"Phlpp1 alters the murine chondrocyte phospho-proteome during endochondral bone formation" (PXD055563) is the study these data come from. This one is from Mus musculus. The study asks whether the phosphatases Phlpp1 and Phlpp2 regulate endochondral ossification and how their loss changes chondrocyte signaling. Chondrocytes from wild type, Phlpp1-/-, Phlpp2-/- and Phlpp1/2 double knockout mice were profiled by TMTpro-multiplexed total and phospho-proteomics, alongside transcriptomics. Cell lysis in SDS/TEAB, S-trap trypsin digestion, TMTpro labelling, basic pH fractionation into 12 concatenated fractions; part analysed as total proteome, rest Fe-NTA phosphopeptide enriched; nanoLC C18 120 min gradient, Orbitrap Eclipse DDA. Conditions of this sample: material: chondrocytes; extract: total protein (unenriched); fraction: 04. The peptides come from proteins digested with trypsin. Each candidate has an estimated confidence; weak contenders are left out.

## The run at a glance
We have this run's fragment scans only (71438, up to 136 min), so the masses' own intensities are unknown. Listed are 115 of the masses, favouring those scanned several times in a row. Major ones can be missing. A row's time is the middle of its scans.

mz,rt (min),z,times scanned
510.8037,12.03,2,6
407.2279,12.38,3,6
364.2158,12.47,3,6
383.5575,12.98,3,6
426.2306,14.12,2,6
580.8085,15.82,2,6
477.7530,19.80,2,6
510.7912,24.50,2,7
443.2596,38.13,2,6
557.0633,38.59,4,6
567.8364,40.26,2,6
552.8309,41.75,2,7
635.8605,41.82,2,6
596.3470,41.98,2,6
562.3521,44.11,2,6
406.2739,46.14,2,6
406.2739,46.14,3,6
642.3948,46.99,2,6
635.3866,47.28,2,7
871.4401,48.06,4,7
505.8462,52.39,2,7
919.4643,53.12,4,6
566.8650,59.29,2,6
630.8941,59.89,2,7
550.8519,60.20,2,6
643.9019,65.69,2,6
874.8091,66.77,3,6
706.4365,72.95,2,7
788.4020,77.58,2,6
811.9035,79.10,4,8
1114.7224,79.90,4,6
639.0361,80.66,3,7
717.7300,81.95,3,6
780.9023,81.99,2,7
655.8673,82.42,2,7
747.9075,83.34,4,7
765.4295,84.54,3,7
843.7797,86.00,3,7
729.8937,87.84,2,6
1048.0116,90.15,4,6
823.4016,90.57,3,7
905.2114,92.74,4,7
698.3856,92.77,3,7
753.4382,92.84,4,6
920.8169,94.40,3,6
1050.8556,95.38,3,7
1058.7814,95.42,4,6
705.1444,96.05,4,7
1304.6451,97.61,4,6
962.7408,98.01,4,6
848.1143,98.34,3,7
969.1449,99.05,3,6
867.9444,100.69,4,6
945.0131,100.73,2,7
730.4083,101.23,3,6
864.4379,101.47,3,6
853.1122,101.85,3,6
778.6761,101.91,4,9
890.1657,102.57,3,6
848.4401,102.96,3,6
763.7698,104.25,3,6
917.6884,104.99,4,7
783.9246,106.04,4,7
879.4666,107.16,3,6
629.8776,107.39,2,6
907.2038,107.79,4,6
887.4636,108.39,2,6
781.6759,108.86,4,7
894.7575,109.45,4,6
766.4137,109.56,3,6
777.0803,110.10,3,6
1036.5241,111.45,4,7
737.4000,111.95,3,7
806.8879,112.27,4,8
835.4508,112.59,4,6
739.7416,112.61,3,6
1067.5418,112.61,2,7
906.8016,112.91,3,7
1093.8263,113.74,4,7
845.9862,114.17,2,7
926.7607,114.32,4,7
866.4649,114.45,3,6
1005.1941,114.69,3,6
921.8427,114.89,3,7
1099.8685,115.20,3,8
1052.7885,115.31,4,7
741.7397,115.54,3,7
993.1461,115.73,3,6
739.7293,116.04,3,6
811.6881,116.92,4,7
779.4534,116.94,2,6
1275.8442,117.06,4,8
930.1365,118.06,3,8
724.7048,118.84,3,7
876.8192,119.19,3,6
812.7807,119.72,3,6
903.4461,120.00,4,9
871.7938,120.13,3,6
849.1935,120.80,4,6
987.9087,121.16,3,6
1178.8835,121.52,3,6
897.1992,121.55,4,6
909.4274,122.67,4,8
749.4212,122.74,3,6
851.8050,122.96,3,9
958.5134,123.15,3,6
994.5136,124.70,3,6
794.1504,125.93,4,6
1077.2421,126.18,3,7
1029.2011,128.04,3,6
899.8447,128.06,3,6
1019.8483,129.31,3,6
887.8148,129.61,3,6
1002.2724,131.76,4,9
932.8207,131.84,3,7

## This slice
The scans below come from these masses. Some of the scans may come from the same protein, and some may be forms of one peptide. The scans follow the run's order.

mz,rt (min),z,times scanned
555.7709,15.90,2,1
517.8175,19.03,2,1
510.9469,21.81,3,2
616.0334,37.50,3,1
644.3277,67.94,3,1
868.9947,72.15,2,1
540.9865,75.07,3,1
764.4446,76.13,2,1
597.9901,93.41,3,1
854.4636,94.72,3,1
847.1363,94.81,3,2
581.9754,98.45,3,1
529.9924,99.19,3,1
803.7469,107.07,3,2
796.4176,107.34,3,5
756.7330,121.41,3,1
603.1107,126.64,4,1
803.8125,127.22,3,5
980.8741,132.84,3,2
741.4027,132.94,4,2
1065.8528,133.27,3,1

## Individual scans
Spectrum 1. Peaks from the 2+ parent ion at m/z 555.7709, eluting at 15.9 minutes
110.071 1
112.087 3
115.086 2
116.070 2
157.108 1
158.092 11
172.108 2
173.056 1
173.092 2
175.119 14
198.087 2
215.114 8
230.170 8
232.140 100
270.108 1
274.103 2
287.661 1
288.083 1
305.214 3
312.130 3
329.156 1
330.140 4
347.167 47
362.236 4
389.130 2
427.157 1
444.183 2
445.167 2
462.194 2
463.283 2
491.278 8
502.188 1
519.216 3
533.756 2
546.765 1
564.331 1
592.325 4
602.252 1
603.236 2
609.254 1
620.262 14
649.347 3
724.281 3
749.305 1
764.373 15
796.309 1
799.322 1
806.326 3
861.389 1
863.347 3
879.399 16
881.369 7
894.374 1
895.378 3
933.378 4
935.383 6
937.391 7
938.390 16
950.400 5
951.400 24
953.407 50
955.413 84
Fragment ions:
112.087 → immonium R-NH3
157.108 → y1-H2O
158.092 → y1-NH3
173.056 → int GD
175.119 → y1
215.114 → y2-NH3
232.140 → y2
274.103 → int TGD
288.083 → int GDD
305.214 → whole tag
329.156 → y3-H2O
330.140 → y3-NH3
347.167 → y3
362.236 → b1
389.130 → int TGDD
444.183 → y4-H2O
445.167 → y4-NH3
462.194 → y4
463.283 → a2
491.278 → b2
502.188 → y5-NH3
519.216 → y5
546.765 → precursor-H2O^2
564.331 → a3
592.325 → b3
602.252 → y6-H2O
603.236 → y6-NH3
620.262 → y6
649.347 → b4
749.305 → y7
764.373 → b5
861.389 → b6-H2O
879.399 → b6
Assignment: [TMTpro]-GETGDDGR
Reliability: 99%
Could also be: none

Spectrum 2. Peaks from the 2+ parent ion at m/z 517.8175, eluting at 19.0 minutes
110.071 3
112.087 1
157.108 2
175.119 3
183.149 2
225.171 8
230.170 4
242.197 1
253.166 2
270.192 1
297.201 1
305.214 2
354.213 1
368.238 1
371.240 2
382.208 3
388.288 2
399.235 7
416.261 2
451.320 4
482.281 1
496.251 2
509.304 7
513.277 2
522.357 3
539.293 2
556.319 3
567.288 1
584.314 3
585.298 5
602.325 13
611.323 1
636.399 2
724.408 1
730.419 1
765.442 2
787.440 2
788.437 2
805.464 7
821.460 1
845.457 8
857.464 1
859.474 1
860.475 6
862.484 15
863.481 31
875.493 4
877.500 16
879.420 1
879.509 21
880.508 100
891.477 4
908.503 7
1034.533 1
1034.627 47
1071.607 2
Fragment ions: none made
Assignment: no confident match

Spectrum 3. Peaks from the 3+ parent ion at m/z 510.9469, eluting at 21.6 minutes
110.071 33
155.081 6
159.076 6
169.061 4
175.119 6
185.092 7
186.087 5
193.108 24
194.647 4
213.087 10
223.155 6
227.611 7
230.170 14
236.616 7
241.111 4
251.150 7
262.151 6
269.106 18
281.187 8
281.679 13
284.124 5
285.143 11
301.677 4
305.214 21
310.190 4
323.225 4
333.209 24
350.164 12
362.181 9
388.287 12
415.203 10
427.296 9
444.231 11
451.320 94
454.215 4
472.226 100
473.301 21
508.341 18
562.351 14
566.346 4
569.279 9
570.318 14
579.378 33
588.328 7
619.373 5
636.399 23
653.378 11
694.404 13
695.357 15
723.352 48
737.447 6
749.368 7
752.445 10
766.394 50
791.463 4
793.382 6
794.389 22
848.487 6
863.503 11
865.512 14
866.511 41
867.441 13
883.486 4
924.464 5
Fragment ions:
155.081 → int GP
159.076 → int TG
186.087 → int GQ
227.611 → b5-H2O^2
236.616 → b5^2
281.679 → y2-NH3^2
285.143 → b6^2
305.214 → whole tag
310.190 → y3-NH3^2
362.181 → b8^2
415.203 → b4
444.231 → a5
451.320 → y1
454.215 → b5-H2O
472.226 → b5
562.351 → y2-NH3
569.279 → b6
579.378 → y2
619.373 → y3-NH3
636.399 → y3
695.357 → a8
723.352 → b8
737.447 → y4
766.394 → a9
791.463 → y5-NH3
794.389 → b9
865.512 → y6
Assignment: RGNSGPPGATGQK[TMTpro]
Reliability: 99%
Could also be: none

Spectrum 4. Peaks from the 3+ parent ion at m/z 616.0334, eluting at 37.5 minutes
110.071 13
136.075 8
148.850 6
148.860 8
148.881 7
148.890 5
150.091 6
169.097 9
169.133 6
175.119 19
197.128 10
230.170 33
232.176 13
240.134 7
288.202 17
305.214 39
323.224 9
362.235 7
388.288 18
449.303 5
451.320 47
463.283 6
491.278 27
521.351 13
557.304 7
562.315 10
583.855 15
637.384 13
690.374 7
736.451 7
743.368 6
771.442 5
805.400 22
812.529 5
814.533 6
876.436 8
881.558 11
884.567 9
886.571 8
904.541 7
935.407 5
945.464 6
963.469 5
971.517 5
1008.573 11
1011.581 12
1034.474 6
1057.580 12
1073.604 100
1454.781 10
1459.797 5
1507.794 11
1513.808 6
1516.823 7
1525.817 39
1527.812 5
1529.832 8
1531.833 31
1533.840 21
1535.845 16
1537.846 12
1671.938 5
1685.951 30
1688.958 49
Fragment ions:
305.214 → whole tag
362.235 → b1
451.320 → y1
463.283 → a2
491.278 → b2
521.351 → y4^2
562.315 → b3
690.374 → b4
805.400 → b5
876.436 → b6
945.464 → b7-H2O
963.469 → b7
Assignment: [TMTpro]-GEAQDASK[TMTpro]K[TMTpro]
Reliability: 99%
Could also be: none

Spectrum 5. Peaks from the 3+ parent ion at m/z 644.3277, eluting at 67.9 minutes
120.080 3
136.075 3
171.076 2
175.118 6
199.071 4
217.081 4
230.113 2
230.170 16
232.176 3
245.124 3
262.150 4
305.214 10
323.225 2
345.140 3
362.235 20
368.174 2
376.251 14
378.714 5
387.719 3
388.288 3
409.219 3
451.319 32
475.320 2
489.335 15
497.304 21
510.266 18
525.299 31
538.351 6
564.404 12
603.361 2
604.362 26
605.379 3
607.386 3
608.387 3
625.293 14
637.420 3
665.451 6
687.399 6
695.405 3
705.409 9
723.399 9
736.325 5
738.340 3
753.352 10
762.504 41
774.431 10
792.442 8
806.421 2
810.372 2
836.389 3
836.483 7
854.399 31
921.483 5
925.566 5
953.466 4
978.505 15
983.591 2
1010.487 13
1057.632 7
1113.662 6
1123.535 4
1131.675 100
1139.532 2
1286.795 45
Fragment ions:
120.080 → immonium F
175.118 → y1
245.124 → y2-NH3
262.150 → y2
305.214 → whole tag
345.140 → int TQD
368.174 → y6-H2O^2
376.251 → b1
409.219 → y3
489.335 → b2
510.266 → y4
604.362 → b3
625.293 → y5
687.399 → b4-H2O
705.409 → b4
736.325 → y6-NH3
753.352 → y6
774.431 → b5-H2O
792.442 → b5
836.389 → y7-H2O
854.399 → y7
921.483 → b6
953.466 → y8
978.505 → b7
1010.487 → y9
1139.532 → y10
Assignment: [TMTpro]-ALDTSEGVTQDTFSR
Reliability: 99%
Could also be: none

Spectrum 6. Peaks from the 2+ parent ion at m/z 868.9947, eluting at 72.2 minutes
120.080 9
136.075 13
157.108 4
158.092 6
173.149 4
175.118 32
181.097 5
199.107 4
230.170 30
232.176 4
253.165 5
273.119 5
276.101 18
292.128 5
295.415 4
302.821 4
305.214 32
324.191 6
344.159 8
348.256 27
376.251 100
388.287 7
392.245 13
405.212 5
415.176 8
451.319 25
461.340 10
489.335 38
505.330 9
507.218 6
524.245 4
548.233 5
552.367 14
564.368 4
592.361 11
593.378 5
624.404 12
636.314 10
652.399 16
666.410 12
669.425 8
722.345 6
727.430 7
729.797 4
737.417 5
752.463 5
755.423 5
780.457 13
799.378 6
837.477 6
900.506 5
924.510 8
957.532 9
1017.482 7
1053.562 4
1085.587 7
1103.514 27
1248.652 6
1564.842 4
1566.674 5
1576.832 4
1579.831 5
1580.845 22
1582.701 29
Fragment ions:
120.080 → immonium F
136.075 → immonium Y
273.119 → int QGS
292.128 → int YQ
305.214 → whole tag
348.256 → a1
376.251 → b1
405.212 → int IYQ
451.319 → y1
461.340 → a2
489.335 → b2
552.367 → y2
624.404 → a3
652.399 → b3
666.410 → y3
752.463 → a4
780.457 → b4
837.477 → b5
900.506 → y5
924.510 → b6
957.532 → y6
1053.562 → b7-H2O
1085.587 → y7
1248.652 → y8
Assignment: [TMTpro]-AIYQGSFNTK[TMTpro]
Reliability: 99%
Could also be: none

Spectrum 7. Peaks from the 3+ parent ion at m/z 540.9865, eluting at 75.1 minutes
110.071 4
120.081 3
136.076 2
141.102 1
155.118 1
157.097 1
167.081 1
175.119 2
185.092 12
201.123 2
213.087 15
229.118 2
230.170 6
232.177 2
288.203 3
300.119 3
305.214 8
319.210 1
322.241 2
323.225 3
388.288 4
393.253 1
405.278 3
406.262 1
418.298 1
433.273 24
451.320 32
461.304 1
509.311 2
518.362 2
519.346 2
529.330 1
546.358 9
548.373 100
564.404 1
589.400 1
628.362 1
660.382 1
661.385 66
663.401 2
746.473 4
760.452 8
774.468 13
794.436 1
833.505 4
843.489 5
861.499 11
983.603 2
Fragment ions:
157.097 → int SP-CO
167.081 → int SP-H2O
185.092 → int SP
201.123 → int LS
213.087 → int PD
229.118 → int LD
300.119 → int SPD
305.214 → whole tag
405.278 → a1
433.273 → b1
451.320 → y1
518.362 → a2
529.330 → b2-NH3
546.358 → b2
548.373 → y2
661.385 → b3
663.401 → y3
746.473 → a4
760.452 → y4
774.468 → b4
833.505 → a5
843.489 → b5-H2O
861.499 → b5
Assignment: [TMTpro]-QLDLSPDPK[TMTpro]
Reliability: 99%
Could also be: none

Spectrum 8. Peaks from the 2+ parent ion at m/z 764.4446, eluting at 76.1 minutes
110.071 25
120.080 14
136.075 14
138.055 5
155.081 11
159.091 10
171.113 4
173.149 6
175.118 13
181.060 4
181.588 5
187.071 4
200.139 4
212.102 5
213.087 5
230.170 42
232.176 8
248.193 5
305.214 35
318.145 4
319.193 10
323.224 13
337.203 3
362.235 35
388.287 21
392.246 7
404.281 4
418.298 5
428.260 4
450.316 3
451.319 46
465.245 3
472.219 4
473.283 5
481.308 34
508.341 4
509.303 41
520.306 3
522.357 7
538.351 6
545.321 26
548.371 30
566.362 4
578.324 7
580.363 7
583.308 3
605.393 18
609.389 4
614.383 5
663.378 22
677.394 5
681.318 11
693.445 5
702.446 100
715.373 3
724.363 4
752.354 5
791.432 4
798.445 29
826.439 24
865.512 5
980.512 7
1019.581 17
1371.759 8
Fragment ions:
120.080 → immonium F
136.075 → immonium Y
155.081 → int PG
305.214 → whole tag
318.145 → int PGY
362.235 → b1
451.319 → y1
472.219 → int PGYPG
481.308 → a2
509.303 → b2
548.371 → y2
605.393 → y3
663.378 → b4
702.446 → y4
798.445 → a5
826.439 → b5
865.512 → y5
980.512 → b7
1019.581 → y7
Assignment: [TMTpro]-GFPGYPGPK[TMTpro]
Reliability: 99%
Could also be: none

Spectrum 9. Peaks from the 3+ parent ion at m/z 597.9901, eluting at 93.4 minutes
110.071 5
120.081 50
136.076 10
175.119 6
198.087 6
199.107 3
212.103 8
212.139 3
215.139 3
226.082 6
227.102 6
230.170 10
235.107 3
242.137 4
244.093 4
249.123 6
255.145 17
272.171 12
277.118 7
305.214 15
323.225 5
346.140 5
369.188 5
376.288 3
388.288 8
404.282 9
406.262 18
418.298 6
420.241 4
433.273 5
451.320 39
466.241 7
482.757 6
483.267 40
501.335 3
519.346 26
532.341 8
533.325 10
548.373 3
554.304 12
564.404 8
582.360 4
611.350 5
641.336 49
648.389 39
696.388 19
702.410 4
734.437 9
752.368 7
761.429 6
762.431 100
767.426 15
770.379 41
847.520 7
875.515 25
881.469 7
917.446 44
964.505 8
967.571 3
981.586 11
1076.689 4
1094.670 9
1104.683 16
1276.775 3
Fragment ions:
120.081 → immonium F
175.119 → y1
212.103 → int PN
226.082 → int EN-H2O
242.137 → y4^2
244.093 → int EN
249.123 → int FE-CO
255.145 → y2-NH3
272.171 → y2
277.118 → int FE
305.214 → whole tag
369.188 → y3-NH3
406.262 → b1
466.241 → y4-NH3
483.267 → y4
501.335 → b2-H2O
519.346 → b2
554.304 → y5
641.336 → y6
648.389 → b3
734.437 → a4
752.368 → y7-H2O
762.431 → b4
770.379 → y7
847.520 → a5
875.515 → b5
917.446 → y8
Assignment: [TMTpro]-TIENIFESAPNPR
Reliability: 99%
Could also be: none

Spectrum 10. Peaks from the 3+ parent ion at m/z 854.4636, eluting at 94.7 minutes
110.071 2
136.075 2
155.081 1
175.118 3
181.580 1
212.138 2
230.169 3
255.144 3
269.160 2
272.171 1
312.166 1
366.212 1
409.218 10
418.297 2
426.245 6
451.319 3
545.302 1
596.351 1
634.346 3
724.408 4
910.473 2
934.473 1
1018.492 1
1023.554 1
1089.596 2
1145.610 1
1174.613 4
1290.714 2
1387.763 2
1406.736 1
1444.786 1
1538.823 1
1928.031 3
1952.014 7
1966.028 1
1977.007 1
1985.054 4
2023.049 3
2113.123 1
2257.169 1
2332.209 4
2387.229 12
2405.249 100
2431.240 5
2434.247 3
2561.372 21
Fragment ions: none made
Assignment: not identified

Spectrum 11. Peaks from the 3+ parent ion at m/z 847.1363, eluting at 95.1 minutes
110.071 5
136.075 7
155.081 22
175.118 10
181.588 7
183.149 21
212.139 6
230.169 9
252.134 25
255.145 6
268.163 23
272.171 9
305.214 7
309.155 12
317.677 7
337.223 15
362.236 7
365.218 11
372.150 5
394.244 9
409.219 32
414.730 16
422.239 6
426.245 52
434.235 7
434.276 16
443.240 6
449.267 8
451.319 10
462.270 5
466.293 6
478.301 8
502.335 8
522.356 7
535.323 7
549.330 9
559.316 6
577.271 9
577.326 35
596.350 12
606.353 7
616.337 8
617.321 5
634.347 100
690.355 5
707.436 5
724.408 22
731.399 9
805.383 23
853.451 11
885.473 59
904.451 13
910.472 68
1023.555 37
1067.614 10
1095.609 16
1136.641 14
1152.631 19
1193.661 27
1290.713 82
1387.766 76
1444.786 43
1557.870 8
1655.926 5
Fragment ions:
155.081 → int GP
175.118 → y1
252.134 → int GPP
255.145 → y2-NH3
268.163 → int GPI
272.171 → y2
305.214 → whole tag
309.155 → int GPPG
362.236 → b1
365.218 → int PGPI
372.150 → int GEQG
409.219 → y4-NH3
422.239 → int PGPIG
426.245 → y4
449.267 → b2
462.270 → int PPGPI
478.301 → int PPGLI
535.323 → int PPGLIG
549.330 → a3
559.316 → b3-H2O
577.326 → b3
596.350 → y6
606.353 → a4
616.337 → b4-H2O
617.321 → b4-NH3
634.347 → b4
724.408 → y7
731.399 → b5
853.451 → y8
885.473 → b7
910.472 → y9
1023.555 → y10
1067.614 → a9
1095.609 → b9
1136.641 → y11
1152.631 → b10
1193.661 → y12
1290.713 → y13
1387.766 → y14
1444.786 → y15
1557.870 → y16
Assignment: [TMTpro]-GSQGPPGPIGPPGLIGEQGIPGPR
Reliability: 99%
Could also be: none

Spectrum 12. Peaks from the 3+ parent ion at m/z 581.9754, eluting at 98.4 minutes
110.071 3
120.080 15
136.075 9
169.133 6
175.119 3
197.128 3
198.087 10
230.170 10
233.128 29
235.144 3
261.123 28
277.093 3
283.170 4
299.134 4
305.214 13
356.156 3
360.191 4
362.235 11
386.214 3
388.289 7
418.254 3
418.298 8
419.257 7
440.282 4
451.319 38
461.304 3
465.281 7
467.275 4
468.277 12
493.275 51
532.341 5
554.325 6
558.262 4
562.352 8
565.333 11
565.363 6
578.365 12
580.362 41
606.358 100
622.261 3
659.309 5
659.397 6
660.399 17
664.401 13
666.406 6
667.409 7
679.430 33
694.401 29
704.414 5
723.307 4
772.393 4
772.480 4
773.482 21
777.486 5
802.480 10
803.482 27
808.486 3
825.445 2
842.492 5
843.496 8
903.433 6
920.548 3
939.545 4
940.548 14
Fragment ions:
175.119 → y1
305.214 → whole tag
386.214 → y3-CH4SO
418.298 → b1
558.262 → y5-CH4SO
565.333 → b2
622.261 → y5
659.309 → y6-CH4SO
664.401 → b3
723.307 → y6
772.393 → y7-CH4SO
777.486 → b4
903.433 → y8-CH4SO
Assignment: [TMTpro]-IM[Oxidation]VLMLTGDM[Oxidation]QR
Reliability: 90%
Could also be: none
Likely also present: [TMTpro]-NLQLFMENK[TMTpro], charge 3, m/z 582.34; its peaks: y1 451.319, b2 532.341, y2 565.363, b3 660.399, y3 694.401, b4 773.482, y4 825.445, b5 920.548

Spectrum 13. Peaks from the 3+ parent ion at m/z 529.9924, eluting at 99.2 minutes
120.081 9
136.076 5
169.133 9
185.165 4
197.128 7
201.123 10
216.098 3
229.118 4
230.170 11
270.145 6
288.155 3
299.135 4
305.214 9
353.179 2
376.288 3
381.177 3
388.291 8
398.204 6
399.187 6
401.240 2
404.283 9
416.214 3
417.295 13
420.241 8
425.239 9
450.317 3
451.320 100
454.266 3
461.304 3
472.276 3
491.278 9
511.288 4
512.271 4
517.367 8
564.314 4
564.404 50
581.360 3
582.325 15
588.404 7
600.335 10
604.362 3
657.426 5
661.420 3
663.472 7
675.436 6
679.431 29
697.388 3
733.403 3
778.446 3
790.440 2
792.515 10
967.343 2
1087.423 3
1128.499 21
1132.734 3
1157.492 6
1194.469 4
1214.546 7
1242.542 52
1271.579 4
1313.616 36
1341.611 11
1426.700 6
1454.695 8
Fragment ions:
169.133 → int PV-CO
197.128 → int PV
201.123 → int TV
216.098 → b2
229.118 → int ID
270.145 → int STV-H2O
288.155 → int STV
299.135 → b3-H2O
305.214 → whole tag
398.204 → b4-H2O
399.187 → b4-NH3
401.240 → int STVL
416.214 → b4
425.239 → int PVID
451.320 → y1
511.288 → b5-H2O
512.271 → b5-NH3
564.404 → y2
582.325 → b6-H2O
600.335 → b6
661.420 → y3-H2O
679.431 → y3
697.388 → b7
778.446 → b8-H2O
792.515 → y4
Assignment: QSTVLAPVIDLK[TMTpro]
Reliability: 99%
Could also be: none

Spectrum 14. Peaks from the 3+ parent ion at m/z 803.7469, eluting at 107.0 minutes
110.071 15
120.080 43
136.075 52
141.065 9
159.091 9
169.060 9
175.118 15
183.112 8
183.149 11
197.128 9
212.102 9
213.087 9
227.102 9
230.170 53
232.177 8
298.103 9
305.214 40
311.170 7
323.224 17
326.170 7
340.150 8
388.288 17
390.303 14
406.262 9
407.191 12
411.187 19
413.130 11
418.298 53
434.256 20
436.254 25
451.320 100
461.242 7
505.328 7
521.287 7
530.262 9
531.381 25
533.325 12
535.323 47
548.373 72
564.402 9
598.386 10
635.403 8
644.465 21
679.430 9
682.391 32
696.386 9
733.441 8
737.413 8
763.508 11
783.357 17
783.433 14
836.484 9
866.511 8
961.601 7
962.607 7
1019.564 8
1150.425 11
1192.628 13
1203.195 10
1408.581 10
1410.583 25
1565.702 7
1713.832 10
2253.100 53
Fragment ions:
120.080 → immonium F
136.075 → immonium Y
305.214 → whole tag
406.262 → a1
434.256 → b1
451.320 → y1
505.328 → a2
533.325 → b2
598.386 → y2
696.386 → b3
1192.628 → y7
1565.702 → b11
1713.832 → y12
Assignment: [TMTpro]-EVYSFASEPNDVFFK[TMTpro] plus a sodium ion in place of a proton (+21.982 Da), site not determined
Reliability: 90%
Could also be: none

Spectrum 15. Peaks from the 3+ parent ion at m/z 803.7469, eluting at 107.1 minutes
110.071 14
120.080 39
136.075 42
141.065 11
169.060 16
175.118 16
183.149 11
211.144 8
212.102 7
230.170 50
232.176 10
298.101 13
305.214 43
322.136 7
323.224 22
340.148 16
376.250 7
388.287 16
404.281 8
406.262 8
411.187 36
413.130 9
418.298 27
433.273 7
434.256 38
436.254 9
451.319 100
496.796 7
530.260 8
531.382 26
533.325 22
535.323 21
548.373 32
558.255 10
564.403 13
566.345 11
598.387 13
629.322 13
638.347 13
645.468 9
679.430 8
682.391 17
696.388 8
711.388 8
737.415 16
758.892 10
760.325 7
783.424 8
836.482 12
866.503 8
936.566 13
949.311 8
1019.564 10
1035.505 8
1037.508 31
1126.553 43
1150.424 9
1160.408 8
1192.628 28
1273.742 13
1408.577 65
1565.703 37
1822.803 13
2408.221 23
The same precursor as scan 14 and at about the same time. The peaks in common include that scan's b1, b2, b3, b11, y1, y2 and y7.
Fragment ions:
120.080 → immonium F
136.075 → immonium Y
305.214 → whole tag
406.262 → a1
434.256 → b1
451.319 → y1
533.325 → b2
598.387 → y2
696.388 → b3
783.424 → b4
1192.628 → y7
1565.703 → b11
Assignment: [TMTpro]-EVYSFASEPNDVFFK[TMTpro] with a sodium ion in place of a proton (+21.982 Da) (unlocalised)
Reliability: 90%
Could also be: none

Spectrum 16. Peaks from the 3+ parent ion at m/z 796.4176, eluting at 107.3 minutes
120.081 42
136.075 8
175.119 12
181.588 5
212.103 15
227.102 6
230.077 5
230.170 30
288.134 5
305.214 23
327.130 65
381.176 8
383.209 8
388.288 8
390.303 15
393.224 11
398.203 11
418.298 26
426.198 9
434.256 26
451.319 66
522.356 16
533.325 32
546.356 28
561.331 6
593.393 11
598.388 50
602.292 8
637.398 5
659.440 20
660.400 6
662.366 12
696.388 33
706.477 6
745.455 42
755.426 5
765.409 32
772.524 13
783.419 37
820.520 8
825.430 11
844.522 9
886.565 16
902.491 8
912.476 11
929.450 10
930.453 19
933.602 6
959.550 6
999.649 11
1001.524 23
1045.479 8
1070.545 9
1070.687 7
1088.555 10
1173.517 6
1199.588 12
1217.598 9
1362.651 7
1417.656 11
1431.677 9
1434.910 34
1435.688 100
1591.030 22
Compared with scan 14, this peptide measures about 21.99 Da lighter. The peaks in common include scan 14's b1, b2, b3, y1 and y2.
Fragment ions:
120.081 → immonium F
136.075 → immonium Y
305.214 → whole tag
327.130 → int PND
426.198 → int PNDV
434.256 → b1
451.319 → y1
533.325 → b2
598.388 → y2
696.388 → b3
745.455 → y3
755.426 → a4
765.409 → b4-H2O
783.419 → b4
844.522 → y4
912.476 → b5-H2O
959.550 → y5
1001.524 → b6
1070.545 → b7-H2O
1088.555 → b7
1199.588 → b8-H2O
1217.598 → b8
Assignment: [TMTpro]-EVYSFASEPNDVFFK[TMTpro]
Reliability: 99%
Could also be: none
Likely also present: [TMTpro]-IEDYFPEFAR, charge 2, m/z 795.91; its peaks: y1 175.119, y3 393.224, b3 662.366, b4 825.430, y7 929.450, y9 1173.517

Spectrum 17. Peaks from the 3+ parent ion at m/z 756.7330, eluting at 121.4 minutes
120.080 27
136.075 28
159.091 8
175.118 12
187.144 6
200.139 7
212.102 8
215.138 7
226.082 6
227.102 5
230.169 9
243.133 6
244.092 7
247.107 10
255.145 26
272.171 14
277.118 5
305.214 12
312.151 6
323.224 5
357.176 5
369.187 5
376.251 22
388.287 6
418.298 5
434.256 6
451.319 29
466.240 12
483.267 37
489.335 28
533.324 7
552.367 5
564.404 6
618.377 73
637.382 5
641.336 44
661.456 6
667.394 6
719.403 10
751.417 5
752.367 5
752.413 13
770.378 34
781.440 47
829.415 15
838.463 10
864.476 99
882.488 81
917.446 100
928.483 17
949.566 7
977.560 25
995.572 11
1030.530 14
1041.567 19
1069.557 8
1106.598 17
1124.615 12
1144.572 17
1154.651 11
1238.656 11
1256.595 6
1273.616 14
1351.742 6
Compared with scan 9, the neutral mass is about 476.23 Da heavier. The peaks in common include scan 9's y1, y2, y4, y6, y7 and y8. Moved by the same mass: scan 9's b1 to 882.488 (b5 here), b2 to 995.572 (b6 here), b3 to 1124.615 (b7 here), b4 to 1238.656 (b8 here), b5 to 1351.742 (b9 here).
Fragment ions:
120.080 → immonium F
136.075 → immonium Y
175.118 → y1
187.144 → int TI-CO
212.102 → int PN
215.138 → int TI
226.082 → int EN-H2O
243.133 → int IE
244.092 → int EN
255.145 → y2-NH3
272.171 → y2
277.118 → int FE
305.214 → whole tag
357.176 → int IEN
369.187 → y3-NH3
376.251 → b1
466.240 → y4-NH3
483.267 → y4
489.335 → b2
618.377 → b3
641.336 → y6
752.367 → y7-H2O
770.378 → y7
781.440 → b4
864.476 → b5-H2O
882.488 → b5
917.446 → y8
977.560 → b6-H2O
995.572 → b6
1030.530 → y9
1106.598 → b7-H2O
1124.615 → b7
1144.572 → y10
1238.656 → b8
1256.595 → y11-NH3
1273.616 → y11
1351.742 → b9
Assignment: [TMTpro]-AIEYTIENIFESAPNPR
Reliability: 99%
Could also be: none

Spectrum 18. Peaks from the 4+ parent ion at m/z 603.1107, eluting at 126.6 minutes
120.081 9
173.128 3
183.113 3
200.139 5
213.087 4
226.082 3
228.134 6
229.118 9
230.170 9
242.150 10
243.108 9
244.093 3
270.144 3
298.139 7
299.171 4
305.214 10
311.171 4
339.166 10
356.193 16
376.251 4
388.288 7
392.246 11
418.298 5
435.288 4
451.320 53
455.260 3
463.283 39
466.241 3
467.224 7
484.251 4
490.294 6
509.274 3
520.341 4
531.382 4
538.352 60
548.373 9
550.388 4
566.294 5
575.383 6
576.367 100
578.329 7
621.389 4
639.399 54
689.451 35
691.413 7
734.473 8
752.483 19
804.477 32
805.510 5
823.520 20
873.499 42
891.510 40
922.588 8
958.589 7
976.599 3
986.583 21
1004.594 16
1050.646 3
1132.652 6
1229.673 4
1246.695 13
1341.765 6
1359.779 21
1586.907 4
Fragment ions:
200.139 → int NL-CO
228.134 → int NL
229.118 → int LD
242.150 → int IQ
243.108 → int QN
299.171 → int QVA
305.214 → whole tag
356.193 → int IQN
392.246 → b1
435.288 → a2
451.320 → y1
455.260 → int NLQV
463.283 → b2
484.251 → int QNLQ
520.341 → y2-H2O
538.352 → y2
548.373 → a3
576.367 → b3
621.389 → y3-H2O
639.399 → y3
689.451 → b4
734.473 → y4-H2O
752.483 → y4
804.477 → b5
805.510 → y5-H2O
823.520 → y5
873.499 → b6-H2O
891.510 → b6
922.588 → y6
976.599 → a7
986.583 → b7-H2O
1004.594 → b7
1050.646 → y7
1132.652 → b8
1229.673 → b9-NH3
1246.695 → b9
1341.765 → b10-H2O
1359.779 → b10
1586.907 → b12
Assignment: [TMTpro]-SALLDSIQNLQVALTSK[TMTpro]
Reliability: 99%
Could also be: none

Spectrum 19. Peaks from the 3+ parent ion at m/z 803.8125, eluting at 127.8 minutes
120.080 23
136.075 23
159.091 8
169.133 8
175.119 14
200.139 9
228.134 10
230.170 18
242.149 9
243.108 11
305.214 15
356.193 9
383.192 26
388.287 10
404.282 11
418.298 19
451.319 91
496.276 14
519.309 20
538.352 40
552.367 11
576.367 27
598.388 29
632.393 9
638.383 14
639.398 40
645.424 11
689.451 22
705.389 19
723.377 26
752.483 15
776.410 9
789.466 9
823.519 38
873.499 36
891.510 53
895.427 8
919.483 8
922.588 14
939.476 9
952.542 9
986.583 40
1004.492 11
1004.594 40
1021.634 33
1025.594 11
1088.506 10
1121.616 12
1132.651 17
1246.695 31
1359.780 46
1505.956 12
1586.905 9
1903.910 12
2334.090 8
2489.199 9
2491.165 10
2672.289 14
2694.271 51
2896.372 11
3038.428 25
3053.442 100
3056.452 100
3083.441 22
Same neutral mass as scan 18, in a different charge state. Shared peaks include that scan's b10, b12, y1, y2, y3, y4, y5 and y6.
Fragment ions:
305.214 → whole tag
356.193 → int IQN
451.319 → y1
538.352 → y2
576.367 → b3
639.398 → y3
689.451 → b4
752.483 → y4
823.519 → y5
873.499 → b6-H2O
891.510 → b6
922.588 → y6
986.583 → b7-H2O
1004.594 → b7
1132.651 → b8
1246.695 → b9
1359.780 → b10
1586.905 → b12
Assignment: [TMTpro]-SALLDSIQNLQVALTSK[TMTpro]
Reliability: 99%
Could also be: none

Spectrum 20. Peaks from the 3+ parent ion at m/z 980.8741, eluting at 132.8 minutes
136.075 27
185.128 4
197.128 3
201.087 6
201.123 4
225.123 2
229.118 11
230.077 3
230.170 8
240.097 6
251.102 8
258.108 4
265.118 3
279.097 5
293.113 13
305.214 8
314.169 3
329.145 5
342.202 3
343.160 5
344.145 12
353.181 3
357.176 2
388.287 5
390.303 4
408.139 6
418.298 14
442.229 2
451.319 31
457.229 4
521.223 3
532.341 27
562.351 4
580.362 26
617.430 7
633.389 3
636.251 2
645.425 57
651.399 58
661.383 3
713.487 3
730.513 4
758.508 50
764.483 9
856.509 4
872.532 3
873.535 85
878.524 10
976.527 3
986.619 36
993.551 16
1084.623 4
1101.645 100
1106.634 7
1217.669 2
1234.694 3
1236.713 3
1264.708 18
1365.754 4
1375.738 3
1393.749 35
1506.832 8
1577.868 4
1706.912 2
Fragment ions:
136.075 → immonium Y
185.128 → int LA
201.087 → int AE
201.123 → int LD-CO
229.118 → int LD
230.077 → int DN
240.097 → int EQ-H2O
251.102 → int DY-CO
258.108 → int EQ
265.118 → int YE-CO
279.097 → int DY
293.113 → int YE
305.214 → whole tag
314.169 → int ELA
329.145 → int AEQ
342.202 → int LLD
343.160 → int LDN
344.145 → int DLD
357.176 → int QLD
390.303 → a1
408.139 → int DYE
418.298 → b1
442.229 → int LAEQ
451.319 → y1
457.229 → int LDLD
521.223 → int LDYE
532.341 → b2
562.351 → y2-H2O
580.362 → y2
617.430 → a3
633.389 → y3-H2O
645.425 → b3
651.399 → y3
730.513 → a4
758.508 → b4
764.483 → y4
856.509 → b5-NH3
873.535 → b5
878.524 → y5
976.527 → y6-NH3
986.619 → b6
993.551 → y6
1084.623 → b7-NH3
1101.645 → b7
1106.634 → y7
1217.669 → y8-NH3
1234.694 → y8
1236.713 → a8
1264.708 → b8
1365.754 → a9
1375.738 → b9-H2O
1393.749 → b9
1506.832 → b10
1577.868 → b11
1706.912 → b12
Assignment: [TMTpro]-LNLLDLDYELAEQLDNIAEK[TMTpro]
Reliability: 99%
Could also be: none

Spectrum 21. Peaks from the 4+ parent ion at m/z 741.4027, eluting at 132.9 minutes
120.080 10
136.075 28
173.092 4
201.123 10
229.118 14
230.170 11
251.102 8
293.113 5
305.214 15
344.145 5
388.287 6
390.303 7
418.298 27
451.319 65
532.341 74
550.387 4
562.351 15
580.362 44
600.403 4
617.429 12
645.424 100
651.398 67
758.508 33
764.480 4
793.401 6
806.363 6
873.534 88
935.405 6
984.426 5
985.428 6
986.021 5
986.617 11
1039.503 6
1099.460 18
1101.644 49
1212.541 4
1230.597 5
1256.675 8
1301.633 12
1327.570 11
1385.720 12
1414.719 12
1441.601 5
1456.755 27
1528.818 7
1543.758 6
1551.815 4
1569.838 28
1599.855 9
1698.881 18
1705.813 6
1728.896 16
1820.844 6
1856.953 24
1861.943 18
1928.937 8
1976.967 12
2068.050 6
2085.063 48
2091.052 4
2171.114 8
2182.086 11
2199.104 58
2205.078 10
Compared with scan 20, this peptide measures about 21.98 Da heavier. Recurring here: scan 20's b4, b5, b6, b7, y1, y2, y3 and y4. Shifted by that mass: that scan's y8 to 1256.675.
Fragment ions:
136.075 → immonium Y
201.123 → int LD-CO
229.118 → int LD
293.113 → int YE
305.214 → whole tag
344.145 → int DLD
390.303 → a1
418.298 → b1
451.319 → y1
532.341 → b2
562.351 → y2-H2O
580.362 → y2
617.429 → a3
645.424 → b3
651.398 → y3
758.508 → b4
764.480 → y4
873.534 → b5
986.617 → b6
1101.644 → b7
1256.675 → y8
1385.720 → y9
1456.755 → y10
1551.815 → y11-H2O
1569.838 → y11
1698.881 → y12
1861.943 → y13
1976.967 → y14
2068.050 → b15-NH3
2085.063 → b15
2171.114 → a16
2182.086 → b16-NH3
2199.104 → b16
2205.078 → y16
Assignment: [TMTpro]-LNLLDLDYELAEQLDNIAEK[TMTpro] with a sodium ion in place of a proton (+21.982 Da); the site is not settled
Reliability: 90%
Could also be: none

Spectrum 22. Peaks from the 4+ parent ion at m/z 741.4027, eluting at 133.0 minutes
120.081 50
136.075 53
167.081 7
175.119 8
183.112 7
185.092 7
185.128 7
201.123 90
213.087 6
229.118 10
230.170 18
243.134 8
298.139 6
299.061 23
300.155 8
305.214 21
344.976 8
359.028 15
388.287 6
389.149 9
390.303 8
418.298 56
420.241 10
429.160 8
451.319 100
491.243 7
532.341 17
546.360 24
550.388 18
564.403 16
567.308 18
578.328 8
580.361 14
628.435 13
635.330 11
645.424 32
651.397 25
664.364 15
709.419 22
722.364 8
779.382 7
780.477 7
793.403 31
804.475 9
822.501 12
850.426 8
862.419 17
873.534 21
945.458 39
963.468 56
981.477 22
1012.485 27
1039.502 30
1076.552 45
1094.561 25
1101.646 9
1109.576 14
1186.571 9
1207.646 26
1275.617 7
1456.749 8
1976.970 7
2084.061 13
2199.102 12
The same precursor as scan 21 and at about the same time. A modification may sit on another residue here, which would move the fragments between the two sites. The peaks in common include scan 21's b5, b7, b16, y1, y2, y3, y10 and y14.
Fragment ions:
136.075 → immonium Y
305.214 → whole tag
390.303 → a1
418.298 → b1
451.319 → y1
532.341 → b2
580.361 → y2
645.424 → b3
651.397 → y3
873.534 → b5
1101.646 → b7
1456.749 → y10
1976.970 → y14
2199.102 → b16
Assignment: [TMTpro]-LNLLDLDYELAEQLDNIAEK[TMTpro] plus a sodium ion in place of a proton (+21.982 Da), site not determined
Reliability: 90%
Could also be: none

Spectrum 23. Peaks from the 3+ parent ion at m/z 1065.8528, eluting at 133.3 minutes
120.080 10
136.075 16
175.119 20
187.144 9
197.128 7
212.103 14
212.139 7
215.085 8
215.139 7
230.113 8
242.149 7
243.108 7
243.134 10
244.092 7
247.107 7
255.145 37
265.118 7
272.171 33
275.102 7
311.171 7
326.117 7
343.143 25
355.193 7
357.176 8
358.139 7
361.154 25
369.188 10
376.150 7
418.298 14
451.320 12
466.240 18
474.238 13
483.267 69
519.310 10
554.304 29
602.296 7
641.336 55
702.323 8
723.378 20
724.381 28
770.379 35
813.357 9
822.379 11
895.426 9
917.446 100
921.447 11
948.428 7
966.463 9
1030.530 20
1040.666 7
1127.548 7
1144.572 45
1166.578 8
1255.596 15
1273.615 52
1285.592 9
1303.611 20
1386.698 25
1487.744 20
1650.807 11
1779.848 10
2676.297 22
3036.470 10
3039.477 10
Compared with scan 17, the neutral mass is about 927.36 Da heavier. Recurring here: scan 17's y2, y4, y6, y7, y8, y9, y10 and y11. Moved by the same mass: that scan's b1 to 1303.611 (b13 here).
Fragment ions:
120.080 → immonium F
136.075 → immonium Y
175.119 → y1
187.144 → int TI-CO
197.128 → int TI-H2O
212.103 → int PN
215.085 → b2-H2O
215.139 → int TI
230.113 → int TQ
242.149 → int QL
243.108 → int GNA
243.134 → int IE
244.092 → int EN
247.107 → int YT-H2O
255.145 → y2-NH3
265.118 → int YT
272.171 → y2
343.143 → b3-H2O
357.176 → int IEN
361.154 → b3
369.188 → y3-NH3
466.240 → y4-NH3
474.238 → b4
483.267 → y4
554.304 → y5
602.296 → b5
641.336 → y6
770.379 → y7
917.446 → y8
948.428 → b9
1030.530 → y9
1127.548 → y10-NH3
1144.572 → y10
1255.596 → y11-H2O
1273.615 → y11
1285.592 → b13-H2O
1303.611 → b13
1386.698 → y12
1487.744 → y13
1650.807 → y14
1779.848 → y15
Assignment: MTQLQGTMGLGNAIEYTIENIFESAPNPR
Reliability: 99%
Could also be: none

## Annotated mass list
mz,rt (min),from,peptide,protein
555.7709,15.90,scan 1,[TMTpro]-GETGDDGR,Col6a3
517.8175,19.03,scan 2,unlabelled,-
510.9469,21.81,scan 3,RGNSGPPGATGQK[TMTpro],Col6a3
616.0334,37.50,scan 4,[TMTpro]-GEAQDASK[TMTpro]K[TMTpro],Rbm17
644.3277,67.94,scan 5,[TMTpro]-ALDTSEGVTQDTFSR,Col6a3
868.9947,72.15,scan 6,[TMTpro]-AIYQGSFNTK[TMTpro],Col6a3
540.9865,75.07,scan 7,[TMTpro]-QLDLSPDPK[TMTpro],Col6a3
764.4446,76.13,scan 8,[TMTpro]-GFPGYPGPK[TMTpro],Col6a3
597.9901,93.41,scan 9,[TMTpro]-TIENIFESAPNPR,Col6a3
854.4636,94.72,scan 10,unlabelled,-
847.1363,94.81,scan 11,[TMTpro]-GSQGPPGPIGPPGLIGEQGIPGPR,Col6a3
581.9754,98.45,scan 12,[TMTpro]-IM[Oxidation]VLMLTGDM[Oxidation]QR,Col6a3
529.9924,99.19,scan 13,QSTVLAPVIDLK[TMTpro],Rbm17
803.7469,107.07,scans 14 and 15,[TMTpro]-EVYSFASEPNDVFFK[TMTpro] + a sodium ion in place of a proton (+21.982 Da) (site open),Col6a3
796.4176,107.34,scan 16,[TMTpro]-EVYSFASEPNDVFFK[TMTpro],Col6a3
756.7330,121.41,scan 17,[TMTpro]-AIEYTIENIFESAPNPR,Col6a3
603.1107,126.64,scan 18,[TMTpro]-SALLDSIQNLQVALTSK[TMTpro],Col6a3
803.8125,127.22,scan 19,[TMTpro]-SALLDSIQNLQVALTSK[TMTpro],Col6a3
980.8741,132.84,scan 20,[TMTpro]-LNLLDLDYELAEQLDNIAEK[TMTpro],Col6a3
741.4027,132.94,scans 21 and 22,[TMTpro]-LNLLDLDYELAEQLDNIAEK[TMTpro] with a sodium ion in place of a proton (+21.982 Da); the site is not settled,Col6a3
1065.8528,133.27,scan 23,MTQLQGTMGLGNAIEYTIENIFESAPNPR,Col6a3

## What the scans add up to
- Scans 1, 3, 5, 6, 7, 8, 9, 11, 12, 14, 15, 16, 17, 18, 19, 20, 21, 22 and 23: 14 peptides of Collagen alpha-3(VI) chain (Col6a3, E9PWQ3). These scans cover residues 2005-2024, 2225-2248, 2288-2295, 2311-2319, 2340-2352, 2403-2417, 2464-2480, 2645-2653, 2703-2731, 2735-2746, 2779-2793 and 3184-3193 of its 3284 residues.
- Scans 4 and 13: 2 peptides of Splicing factor 45 (Rbm17, Q8JZX4). These scans cover residues 47-58 and 286-294 of its 405 residues.